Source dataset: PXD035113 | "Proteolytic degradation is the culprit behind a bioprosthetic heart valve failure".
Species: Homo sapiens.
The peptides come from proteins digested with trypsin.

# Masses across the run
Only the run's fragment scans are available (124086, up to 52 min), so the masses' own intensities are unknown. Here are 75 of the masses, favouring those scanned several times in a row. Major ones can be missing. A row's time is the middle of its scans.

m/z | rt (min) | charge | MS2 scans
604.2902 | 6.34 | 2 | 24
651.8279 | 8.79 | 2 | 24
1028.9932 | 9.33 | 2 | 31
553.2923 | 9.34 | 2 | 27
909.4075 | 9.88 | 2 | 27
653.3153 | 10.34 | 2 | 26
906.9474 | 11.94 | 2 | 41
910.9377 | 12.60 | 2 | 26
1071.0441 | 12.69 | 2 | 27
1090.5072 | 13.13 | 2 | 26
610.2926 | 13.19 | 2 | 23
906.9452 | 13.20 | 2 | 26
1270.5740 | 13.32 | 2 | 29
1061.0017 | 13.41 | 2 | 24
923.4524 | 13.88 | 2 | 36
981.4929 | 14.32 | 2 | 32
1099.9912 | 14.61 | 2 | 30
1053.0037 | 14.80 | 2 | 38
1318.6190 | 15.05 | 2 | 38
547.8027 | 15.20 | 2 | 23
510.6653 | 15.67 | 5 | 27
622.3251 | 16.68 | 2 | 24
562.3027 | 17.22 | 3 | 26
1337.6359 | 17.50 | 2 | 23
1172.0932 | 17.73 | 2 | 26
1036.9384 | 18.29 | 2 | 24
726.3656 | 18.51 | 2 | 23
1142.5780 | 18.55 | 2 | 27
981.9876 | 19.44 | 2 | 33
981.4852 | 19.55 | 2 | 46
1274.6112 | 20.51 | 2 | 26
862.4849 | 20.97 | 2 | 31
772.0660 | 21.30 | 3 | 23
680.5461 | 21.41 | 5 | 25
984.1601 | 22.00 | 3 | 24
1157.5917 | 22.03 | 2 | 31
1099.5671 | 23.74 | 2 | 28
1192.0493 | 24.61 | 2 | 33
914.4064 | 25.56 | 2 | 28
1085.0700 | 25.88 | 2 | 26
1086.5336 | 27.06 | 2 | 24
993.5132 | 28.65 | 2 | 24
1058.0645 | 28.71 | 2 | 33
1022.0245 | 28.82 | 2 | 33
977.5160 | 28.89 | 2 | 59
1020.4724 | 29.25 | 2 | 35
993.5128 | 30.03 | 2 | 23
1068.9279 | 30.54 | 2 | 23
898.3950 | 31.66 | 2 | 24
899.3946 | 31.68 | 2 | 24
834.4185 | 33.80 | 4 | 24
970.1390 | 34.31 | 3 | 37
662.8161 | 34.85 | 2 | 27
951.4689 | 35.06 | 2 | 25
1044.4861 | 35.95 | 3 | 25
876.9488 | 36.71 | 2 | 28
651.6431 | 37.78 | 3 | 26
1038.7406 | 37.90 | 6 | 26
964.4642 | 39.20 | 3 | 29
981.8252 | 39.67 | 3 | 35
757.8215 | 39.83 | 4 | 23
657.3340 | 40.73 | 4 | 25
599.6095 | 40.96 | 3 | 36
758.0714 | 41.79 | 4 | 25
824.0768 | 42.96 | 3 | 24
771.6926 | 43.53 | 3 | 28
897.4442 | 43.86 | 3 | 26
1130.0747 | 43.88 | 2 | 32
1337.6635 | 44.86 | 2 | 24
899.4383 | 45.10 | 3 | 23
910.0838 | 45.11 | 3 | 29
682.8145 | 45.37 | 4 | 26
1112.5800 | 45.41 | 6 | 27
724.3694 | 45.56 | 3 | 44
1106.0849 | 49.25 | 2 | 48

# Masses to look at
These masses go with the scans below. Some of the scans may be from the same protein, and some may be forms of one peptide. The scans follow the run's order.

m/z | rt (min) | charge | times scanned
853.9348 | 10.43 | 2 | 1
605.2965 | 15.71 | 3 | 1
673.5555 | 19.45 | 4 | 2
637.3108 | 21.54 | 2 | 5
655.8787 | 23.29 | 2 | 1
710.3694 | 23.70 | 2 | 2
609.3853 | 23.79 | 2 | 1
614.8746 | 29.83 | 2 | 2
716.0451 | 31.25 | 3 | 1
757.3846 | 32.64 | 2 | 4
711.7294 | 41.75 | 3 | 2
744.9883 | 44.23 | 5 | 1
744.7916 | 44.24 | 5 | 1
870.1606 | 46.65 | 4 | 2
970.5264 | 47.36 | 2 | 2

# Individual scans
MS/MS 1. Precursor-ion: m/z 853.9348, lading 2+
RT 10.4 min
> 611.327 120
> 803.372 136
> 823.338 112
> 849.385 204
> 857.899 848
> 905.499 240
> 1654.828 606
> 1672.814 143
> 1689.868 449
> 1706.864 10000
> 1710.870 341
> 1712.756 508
Assignment: KGTVAC[Carbamidomethyl]GEPPVVEHAR (confidence 60%)
Protein: Aggrecan core protein (ACAN, P16112), if the peptide is right
Peak assignments:
y5 611.327
b8 803.372
prec 1706.864

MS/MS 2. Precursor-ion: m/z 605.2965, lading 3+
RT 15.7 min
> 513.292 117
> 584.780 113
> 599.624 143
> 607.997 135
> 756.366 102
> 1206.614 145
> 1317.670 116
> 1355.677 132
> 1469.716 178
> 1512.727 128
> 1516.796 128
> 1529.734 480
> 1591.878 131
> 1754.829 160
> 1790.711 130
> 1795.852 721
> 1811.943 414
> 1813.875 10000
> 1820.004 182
Assignment: HFPDRETWVDAERR (confidence 60%)
Protein: Aggrecan core protein (ACAN, P16112), if the peptide is right
Peak assignments:
y10 1317.670
y12 1529.734
b9^2 584.780
y4-H2O 513.292
y12-NH3 1512.727
y12-H2O^2 756.366
prec-NH3^3 599.624
prec 1813.875

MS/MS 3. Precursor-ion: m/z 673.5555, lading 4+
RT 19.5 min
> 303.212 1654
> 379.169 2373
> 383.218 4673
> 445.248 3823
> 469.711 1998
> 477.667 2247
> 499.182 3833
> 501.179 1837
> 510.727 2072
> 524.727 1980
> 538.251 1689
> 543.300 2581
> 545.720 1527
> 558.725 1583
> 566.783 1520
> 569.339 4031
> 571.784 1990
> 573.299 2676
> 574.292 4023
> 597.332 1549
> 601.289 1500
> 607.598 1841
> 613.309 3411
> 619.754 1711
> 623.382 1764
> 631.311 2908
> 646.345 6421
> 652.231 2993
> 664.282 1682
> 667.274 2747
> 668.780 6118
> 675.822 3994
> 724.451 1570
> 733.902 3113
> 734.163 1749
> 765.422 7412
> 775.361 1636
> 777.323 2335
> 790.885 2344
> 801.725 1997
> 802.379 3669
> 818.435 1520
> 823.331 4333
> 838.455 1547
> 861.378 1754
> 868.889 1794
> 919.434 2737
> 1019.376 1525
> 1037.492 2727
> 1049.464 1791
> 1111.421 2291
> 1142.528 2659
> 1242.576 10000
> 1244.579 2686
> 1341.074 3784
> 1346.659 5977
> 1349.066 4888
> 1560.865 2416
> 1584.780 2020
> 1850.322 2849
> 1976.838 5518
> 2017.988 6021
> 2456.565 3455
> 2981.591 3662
Assignment: C[Carbamidomethyl]QPSGHWEEPQITC[Carbamidomethyl]TDPTTYKR (confidence 90%)
Protein: Aggrecan core protein (ACAN, P16112)
Peak assignments:
y2 303.212
y6 765.422
y6^2 383.218
y10 1242.576
y13^2 790.885
b6 667.274
b9 1111.421
b11^2 668.780

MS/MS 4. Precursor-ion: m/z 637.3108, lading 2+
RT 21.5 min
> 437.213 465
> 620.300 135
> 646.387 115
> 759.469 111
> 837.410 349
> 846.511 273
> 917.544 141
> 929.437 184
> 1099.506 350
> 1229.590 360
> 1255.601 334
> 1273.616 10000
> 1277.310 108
Assignment: STRYTLDFDR (confidence 90%)
Protein: Aggrecan core protein (ACAN, P16112)
Peak assignments:
y3 437.213
y7 929.437
b7 837.410
b9 1099.506
prec 1273.616

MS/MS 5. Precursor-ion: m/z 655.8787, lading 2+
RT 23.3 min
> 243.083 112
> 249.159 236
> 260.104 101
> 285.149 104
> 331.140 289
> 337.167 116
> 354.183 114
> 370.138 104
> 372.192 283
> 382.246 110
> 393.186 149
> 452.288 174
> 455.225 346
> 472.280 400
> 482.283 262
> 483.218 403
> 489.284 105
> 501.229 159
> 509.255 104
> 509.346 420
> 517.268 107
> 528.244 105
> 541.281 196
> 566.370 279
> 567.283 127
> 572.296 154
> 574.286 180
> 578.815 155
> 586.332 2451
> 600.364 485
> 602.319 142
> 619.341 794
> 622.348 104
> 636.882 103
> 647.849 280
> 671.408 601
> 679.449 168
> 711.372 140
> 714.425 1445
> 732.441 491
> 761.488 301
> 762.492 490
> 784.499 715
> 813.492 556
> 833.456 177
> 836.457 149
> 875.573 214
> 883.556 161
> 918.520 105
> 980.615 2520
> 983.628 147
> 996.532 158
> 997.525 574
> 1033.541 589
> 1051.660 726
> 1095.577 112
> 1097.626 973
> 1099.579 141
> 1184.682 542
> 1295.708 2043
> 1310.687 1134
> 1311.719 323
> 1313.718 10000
Assignment: VC[Carbamidomethyl]APVLAKPGVIS (confidence 99%)
Protein: Collagen alpha-3(VI) chain (COL6A3, P12111)
Peak assignments:
y5 472.280
y6 600.364
y7 671.408
y8 784.499
y9 883.556
y10 980.615
y11 1051.660
b2 260.104
b3 331.140
b7 711.372
b5-H2O 509.255
b6-H2O 622.348
b9-H2O 918.520

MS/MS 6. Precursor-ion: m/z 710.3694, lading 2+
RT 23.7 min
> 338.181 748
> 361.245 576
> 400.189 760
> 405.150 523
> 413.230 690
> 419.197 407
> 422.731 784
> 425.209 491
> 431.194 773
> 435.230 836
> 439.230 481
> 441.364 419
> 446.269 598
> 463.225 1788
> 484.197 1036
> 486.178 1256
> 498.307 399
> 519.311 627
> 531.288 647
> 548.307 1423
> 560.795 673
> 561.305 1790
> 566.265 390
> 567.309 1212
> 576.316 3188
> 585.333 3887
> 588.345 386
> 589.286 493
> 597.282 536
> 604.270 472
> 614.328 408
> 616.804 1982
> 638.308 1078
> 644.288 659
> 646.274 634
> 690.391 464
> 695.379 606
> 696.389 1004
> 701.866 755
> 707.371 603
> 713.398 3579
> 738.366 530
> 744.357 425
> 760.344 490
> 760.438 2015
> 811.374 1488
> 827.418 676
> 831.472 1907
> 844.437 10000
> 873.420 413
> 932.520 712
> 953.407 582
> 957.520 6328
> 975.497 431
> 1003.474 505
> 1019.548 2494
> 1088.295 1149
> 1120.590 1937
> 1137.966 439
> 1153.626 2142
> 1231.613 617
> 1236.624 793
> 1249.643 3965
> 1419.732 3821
Assignment: GLEYIMQSHLTK (confidence 99%)
Protein: Collagen alpha-3(VI) chain (COL6A3, P12111)
Peak assignments:
y3 361.245
y4 498.307
y5 585.333
y6 713.398
y7 844.437
y8 957.520
y9 1120.590
y9^2 560.795
y10 1249.643
b4 463.225
y6-H2O 695.379
y7-NH3 827.418
y10-H2O 1231.613
y10-NH3^2 616.804
prec-NH3^2 701.866
prec 1419.732
internal SHL 338.181
internal SHLT 439.230
internal MQSH 484.197

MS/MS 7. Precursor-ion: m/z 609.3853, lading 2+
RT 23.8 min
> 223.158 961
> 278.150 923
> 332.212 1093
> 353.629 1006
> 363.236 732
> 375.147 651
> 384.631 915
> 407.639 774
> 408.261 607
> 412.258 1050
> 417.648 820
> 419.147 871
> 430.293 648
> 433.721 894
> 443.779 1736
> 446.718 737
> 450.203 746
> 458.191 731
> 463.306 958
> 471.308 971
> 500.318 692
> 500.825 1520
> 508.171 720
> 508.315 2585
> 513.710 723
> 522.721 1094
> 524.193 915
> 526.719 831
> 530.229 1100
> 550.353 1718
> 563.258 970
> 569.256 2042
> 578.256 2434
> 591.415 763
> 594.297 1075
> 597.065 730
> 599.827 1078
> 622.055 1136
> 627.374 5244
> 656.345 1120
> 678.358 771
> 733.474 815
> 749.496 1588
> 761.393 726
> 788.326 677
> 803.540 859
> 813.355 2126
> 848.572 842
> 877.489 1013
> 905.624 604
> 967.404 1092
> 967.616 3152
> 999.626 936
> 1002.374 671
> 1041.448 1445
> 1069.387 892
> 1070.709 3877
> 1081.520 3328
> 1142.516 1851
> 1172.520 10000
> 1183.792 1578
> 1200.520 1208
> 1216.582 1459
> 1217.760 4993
Assignment: HIVLKPPTIVT (confidence 95%)
Protein: Collagen alpha-3(VI) chain (COL6A3, P12111)
Peak assignments:
y3 332.212
y6 627.374
y9 967.616
b4 463.306
b8^2 443.779
b9 999.626
b9^2 500.318
a2 223.158
prec 1217.760

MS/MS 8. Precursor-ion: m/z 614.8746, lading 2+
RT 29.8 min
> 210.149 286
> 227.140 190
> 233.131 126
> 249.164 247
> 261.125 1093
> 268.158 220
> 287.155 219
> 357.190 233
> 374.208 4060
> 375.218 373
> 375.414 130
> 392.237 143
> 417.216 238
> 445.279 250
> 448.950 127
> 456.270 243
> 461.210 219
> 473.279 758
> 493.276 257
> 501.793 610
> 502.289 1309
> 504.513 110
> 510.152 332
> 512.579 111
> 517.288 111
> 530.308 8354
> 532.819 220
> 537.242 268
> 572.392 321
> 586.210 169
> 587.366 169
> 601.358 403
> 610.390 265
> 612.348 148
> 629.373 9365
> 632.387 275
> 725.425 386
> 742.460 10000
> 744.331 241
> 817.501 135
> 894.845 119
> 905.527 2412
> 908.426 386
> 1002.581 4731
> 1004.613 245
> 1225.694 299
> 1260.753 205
Assignment: LLPYIVGVAQR (confidence 99%)
Protein: Collagen alpha-3(VI) chain (COL6A3, P12111)
Peak assignments:
y4 473.279
y5 530.308
y6 629.373
y7 742.460
y8 905.527
y9 1002.581
y9^2 501.793
y3-NH3 357.190
y6-NH3 612.348
y7-NH3 725.425
y9-NH3^2 493.276
internal PY-CO 233.131
internal PY 261.125
internal LPY 374.208

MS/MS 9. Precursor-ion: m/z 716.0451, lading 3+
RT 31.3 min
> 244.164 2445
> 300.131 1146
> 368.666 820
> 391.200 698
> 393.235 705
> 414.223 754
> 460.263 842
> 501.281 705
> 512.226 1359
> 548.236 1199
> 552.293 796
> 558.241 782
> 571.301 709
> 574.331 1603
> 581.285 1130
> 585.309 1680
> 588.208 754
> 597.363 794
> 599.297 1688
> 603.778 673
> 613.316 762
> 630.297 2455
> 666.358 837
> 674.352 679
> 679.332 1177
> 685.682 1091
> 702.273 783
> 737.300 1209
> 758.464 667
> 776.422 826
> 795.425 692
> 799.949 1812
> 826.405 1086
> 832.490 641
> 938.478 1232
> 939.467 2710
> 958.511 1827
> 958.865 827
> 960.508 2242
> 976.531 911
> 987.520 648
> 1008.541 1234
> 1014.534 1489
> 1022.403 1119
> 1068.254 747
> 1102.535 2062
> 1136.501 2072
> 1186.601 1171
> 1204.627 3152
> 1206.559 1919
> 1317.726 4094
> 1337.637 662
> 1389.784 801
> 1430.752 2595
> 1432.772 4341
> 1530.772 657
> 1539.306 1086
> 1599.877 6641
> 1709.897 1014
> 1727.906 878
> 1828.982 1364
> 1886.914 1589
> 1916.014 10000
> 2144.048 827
Assignment: MVSTEPLALTETDIC[Carbamidomethyl]KLPK (confidence 99%)
Protein: Collagen alpha-3(VI) chain (COL6A3, P12111)
Peak assignments:
y2 244.164
y6 758.464
y9^2 552.293
y10 1204.627
y11 1317.726
y14^2 799.949
y15 1727.906
y16 1828.982
y17 1916.014
y17^2 958.511
b5 548.236
y10-H2O 1186.601
y15-H2O 1709.897

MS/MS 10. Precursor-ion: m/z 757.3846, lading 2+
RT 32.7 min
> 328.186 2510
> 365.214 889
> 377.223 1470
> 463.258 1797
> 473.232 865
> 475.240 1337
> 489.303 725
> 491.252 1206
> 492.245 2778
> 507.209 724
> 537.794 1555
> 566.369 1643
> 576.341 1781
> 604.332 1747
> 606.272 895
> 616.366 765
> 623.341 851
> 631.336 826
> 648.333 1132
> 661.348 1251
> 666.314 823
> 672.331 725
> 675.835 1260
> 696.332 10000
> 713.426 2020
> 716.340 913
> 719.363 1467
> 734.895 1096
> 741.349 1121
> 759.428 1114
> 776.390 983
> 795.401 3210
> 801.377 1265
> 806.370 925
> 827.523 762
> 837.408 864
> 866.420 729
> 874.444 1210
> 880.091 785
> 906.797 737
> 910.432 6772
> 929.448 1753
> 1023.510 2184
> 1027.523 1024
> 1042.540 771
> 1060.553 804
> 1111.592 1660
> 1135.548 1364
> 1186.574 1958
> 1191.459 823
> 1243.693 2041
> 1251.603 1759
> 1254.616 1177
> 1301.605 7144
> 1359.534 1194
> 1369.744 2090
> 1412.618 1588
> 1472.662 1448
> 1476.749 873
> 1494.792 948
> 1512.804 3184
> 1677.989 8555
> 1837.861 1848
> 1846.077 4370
Assignment: LVDYLDVGFDTTR (confidence 99%)
Protein: Collagen alpha-3(VI) chain (COL6A3, P12111)
Peak assignments:
y4 492.245
y6 696.332
y7 795.401
y8 910.432
y9 1023.510
y10 1186.574
y11 1301.605
b3 328.186
b4 491.252
b5 604.332
b6 719.363
a4 463.258
a5 576.341
internal DYLD 507.209

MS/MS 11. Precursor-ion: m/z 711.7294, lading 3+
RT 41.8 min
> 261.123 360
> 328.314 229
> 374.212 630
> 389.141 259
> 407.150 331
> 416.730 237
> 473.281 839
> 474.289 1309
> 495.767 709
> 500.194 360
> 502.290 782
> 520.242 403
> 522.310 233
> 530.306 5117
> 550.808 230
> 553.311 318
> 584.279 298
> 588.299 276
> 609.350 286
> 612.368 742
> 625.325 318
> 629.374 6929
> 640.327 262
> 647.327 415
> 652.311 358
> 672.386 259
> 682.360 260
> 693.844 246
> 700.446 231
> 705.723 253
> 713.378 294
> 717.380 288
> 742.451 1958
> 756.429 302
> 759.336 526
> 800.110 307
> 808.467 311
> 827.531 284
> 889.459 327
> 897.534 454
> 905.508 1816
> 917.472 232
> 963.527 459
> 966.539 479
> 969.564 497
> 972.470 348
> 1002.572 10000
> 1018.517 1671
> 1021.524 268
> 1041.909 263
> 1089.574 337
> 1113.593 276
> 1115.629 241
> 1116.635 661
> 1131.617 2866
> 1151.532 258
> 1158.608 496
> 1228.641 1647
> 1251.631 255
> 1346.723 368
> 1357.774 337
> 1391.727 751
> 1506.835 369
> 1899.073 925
Against scan 8, the neutral mass is about 904.43 Da heavier. The peaks in common include that scan's y4, y5, y6, y7, y8 and y9.
Assignment: SFGDLQEKLLPYIVGVAQR (confidence 99%)
Protein: Collagen alpha-3(VI) chain (COL6A3, P12111)
Peak assignments:
y3 374.212
y4 473.281
y5 530.306
y6 629.374
y7 742.451
y8 905.508
y9 1002.572
y17 1899.073
b4 407.150
b5 520.242
b9 1018.517
b10 1131.617
b11 1228.641
b12 1391.727
b4-H2O 389.141
b7-H2O 759.336
b10-H2O 1113.593
prec-H2O^3 705.723
internal PY 261.123

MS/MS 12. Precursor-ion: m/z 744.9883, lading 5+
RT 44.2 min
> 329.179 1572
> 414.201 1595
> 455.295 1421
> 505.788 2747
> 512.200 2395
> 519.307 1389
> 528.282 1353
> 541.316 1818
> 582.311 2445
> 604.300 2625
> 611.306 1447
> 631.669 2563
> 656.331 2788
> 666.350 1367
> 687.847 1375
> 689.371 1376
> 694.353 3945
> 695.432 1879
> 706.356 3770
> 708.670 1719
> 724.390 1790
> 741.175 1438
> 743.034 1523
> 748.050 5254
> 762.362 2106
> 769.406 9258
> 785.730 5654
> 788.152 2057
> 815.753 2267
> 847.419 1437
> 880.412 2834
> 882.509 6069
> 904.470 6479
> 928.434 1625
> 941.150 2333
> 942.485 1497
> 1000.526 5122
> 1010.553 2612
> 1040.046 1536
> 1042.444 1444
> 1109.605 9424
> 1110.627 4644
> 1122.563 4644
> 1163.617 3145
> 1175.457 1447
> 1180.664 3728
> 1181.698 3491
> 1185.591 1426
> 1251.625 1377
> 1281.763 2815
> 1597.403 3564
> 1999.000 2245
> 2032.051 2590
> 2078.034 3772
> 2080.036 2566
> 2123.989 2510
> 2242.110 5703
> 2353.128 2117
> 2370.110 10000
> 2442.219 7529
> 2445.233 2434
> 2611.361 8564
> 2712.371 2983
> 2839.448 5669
Assignment: LEIGQDLIQVAVAQYADTVRPEFYFNTHPTKR as its M+1 isotope (confidence 25%); LEIGQDLIQVAVAQ[Deamidated]YADTVRPEFYFNTHPTKR (confidence 10%)
Protein: Collagen alpha-3(VI) chain (COL6A3, P12111), if the peptide is right
Peak assignments, assuming the first:
y8 1000.526
y9 1163.617
y9^2 582.311
y15^3 631.669
y17^2 1040.046
y18 2242.110
y18^3 748.050
y19^2 1185.591
y21^3 847.419
y22 2611.361
b6 656.331
b7 769.406
b8 882.509
b9 1010.553
b10 1109.605
b11 1180.664
y19-NH3 2353.128
prec-H2O^5 741.175
internal IGQD 414.201

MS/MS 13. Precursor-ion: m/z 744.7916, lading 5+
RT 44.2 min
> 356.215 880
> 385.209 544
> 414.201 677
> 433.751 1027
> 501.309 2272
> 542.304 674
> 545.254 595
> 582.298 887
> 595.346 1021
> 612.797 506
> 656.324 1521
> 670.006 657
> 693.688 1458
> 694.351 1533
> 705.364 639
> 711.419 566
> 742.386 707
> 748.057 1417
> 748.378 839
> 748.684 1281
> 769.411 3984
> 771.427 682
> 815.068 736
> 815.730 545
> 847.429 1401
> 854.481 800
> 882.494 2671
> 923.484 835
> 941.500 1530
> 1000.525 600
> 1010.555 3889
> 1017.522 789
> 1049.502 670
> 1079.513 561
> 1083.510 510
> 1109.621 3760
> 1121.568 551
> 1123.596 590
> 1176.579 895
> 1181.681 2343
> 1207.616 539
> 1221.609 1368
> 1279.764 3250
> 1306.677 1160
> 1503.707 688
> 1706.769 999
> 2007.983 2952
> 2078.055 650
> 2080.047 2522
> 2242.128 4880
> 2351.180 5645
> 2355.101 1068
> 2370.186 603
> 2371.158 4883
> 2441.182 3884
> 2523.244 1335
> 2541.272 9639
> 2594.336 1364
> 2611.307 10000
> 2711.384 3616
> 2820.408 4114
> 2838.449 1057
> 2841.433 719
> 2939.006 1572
Assignment: LEIGQDLIQVAVAQYADTVRPEFYFNTHPTKR (confidence 90%)
Protein: Collagen alpha-3(VI) chain (COL6A3, P12111)
Peak assignments:
y4 501.309
y8 1000.525
y9^2 582.298
y16 2007.983
y16^3 670.006
y17^3 693.688
y18 2242.128
y18^2 1121.568
y19 2370.186
y20 2441.182
y21^3 847.429
y22 2611.307
y24 2838.449
b3 356.215
b6 656.324
b7 769.411
b8 882.494
b9 1010.555
b10 1109.621
y19-H2O^2 1176.579
y21-NH3 2523.244
y24-H2O 2820.408
internal IGQD 414.201

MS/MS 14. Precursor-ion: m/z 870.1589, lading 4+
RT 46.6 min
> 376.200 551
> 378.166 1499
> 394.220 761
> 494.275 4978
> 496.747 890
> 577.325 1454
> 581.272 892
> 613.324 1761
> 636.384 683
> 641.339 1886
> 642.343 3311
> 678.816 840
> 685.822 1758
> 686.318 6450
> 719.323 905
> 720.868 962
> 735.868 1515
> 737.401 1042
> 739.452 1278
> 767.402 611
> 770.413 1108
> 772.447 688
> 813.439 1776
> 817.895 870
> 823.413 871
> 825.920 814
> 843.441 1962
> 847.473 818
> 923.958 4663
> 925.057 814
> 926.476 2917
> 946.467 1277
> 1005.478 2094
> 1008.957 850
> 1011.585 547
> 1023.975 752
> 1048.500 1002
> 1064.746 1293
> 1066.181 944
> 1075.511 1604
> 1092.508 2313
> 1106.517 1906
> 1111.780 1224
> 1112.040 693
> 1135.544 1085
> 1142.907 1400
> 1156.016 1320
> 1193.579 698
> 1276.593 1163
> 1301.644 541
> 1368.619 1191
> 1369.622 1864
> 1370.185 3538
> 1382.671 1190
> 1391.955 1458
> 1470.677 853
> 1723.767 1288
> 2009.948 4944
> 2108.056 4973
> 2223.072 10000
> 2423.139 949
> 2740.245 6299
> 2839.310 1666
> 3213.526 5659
Assignment: TYGVRPSTETYDVYC[Carbamidomethyl]FVDRLEGEVFFATR (confidence 90%)
Protein: Aggrecan core protein (ACAN, P16112)
Peak assignments:
y4 494.275
y5 641.339
y8 926.476
y14^2 843.441
y17 2108.056
y18 2223.072
y18^2 1112.040
y19^2 1193.579
y27 3213.526
b12^2 685.822
b20 2423.139
b21^2 1276.593
b23^2 1369.622
b10-NH3 1075.511
internal YDV 378.166

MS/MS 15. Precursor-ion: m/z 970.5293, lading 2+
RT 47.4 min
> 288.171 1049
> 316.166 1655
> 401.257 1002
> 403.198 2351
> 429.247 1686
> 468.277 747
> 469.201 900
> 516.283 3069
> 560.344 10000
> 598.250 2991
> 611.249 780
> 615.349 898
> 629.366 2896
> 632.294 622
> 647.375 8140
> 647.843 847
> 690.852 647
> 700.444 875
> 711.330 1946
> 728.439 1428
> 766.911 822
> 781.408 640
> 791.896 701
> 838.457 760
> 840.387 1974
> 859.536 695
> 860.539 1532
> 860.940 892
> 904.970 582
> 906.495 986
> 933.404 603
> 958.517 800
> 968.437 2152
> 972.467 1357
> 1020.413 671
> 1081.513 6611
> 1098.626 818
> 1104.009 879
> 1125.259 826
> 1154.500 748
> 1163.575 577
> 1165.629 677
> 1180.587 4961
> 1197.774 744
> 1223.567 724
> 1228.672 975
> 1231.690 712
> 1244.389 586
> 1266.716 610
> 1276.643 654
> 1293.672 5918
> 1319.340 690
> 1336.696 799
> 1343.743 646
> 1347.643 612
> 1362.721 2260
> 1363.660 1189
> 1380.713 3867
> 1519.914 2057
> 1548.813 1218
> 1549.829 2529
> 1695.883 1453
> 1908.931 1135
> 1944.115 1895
Assignment: NADPAELEQIVLSPAFIL (confidence 90%)
Protein: Collagen alpha-3(VI) chain (COL6A3, P12111)
Peak assignments:
y5 560.344
y6 647.375
y8 859.536
b5 469.201
b6 598.250
b7 711.330
b8 840.387
b9 968.437
b10 1081.513
b11 1180.587
b12 1293.672
b13 1380.713
b15 1548.813
b16 1695.883
y6-H2O 629.366
b11-NH3 1163.575
b12-NH3 1276.643
b13-NH3 1363.660
internal PAF 316.166
internal SPAF 403.198

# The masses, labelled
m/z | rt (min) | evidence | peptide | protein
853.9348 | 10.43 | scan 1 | KGTVAC[Carbamidomethyl]GEPPVVEHAR (uncertain) | ACAN, if the peptide is right
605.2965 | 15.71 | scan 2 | HFPDRETWVDAERR (uncertain) | ACAN, if the peptide is right
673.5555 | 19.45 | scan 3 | C[Carbamidomethyl]QPSGHWEEPQITC[Carbamidomethyl]TDPTTYKR | ACAN
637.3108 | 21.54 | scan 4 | STRYTLDFDR | ACAN
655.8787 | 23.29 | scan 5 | VC[Carbamidomethyl]APVLAKPGVIS | COL6A3
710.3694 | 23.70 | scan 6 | GLEYIMQSHLTK | COL6A3
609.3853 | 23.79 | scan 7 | HIVLKPPTIVT | COL6A3
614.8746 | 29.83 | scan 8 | LLPYIVGVAQR | COL6A3
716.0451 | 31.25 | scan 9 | MVSTEPLALTETDIC[Carbamidomethyl]KLPK | COL6A3
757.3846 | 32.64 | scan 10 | LVDYLDVGFDTTR | COL6A3
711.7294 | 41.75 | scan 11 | SFGDLQEKLLPYIVGVAQR | COL6A3
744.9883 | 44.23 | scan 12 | LEIGQDLIQVAVAQYADTVRPEFYFNTHPTKR as its M+1 isotope (only a guess) | COL6A3, if the peptide is right
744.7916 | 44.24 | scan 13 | LEIGQDLIQVAVAQYADTVRPEFYFNTHPTKR | COL6A3
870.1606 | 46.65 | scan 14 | TYGVRPSTETYDVYC[Carbamidomethyl]FVDRLEGEVFFATR | ACAN
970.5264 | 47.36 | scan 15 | NADPAELEQIVLSPAFIL | COL6A3

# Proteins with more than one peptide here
- Scans 3, 4 and 14: 3 peptides of Aggrecan core protein (ACAN, P16112). These scans cover residues 161-170, 557-585 and 2490-2511 of its 2530 residues. Scans 1 and 2 may belong here too.
- Scans 5, 6, 7, 8, 9, 10, 11, 13 and 15: 9 peptides of Collagen alpha-3(VI) chain (COL6A3, P12111). These scans cover residues 121-132, 407-436, 475-506, 977-994, 1258-1270, 3098-3116 and 3161-3173 of its 3177 residues. Scan 12 may belong here too.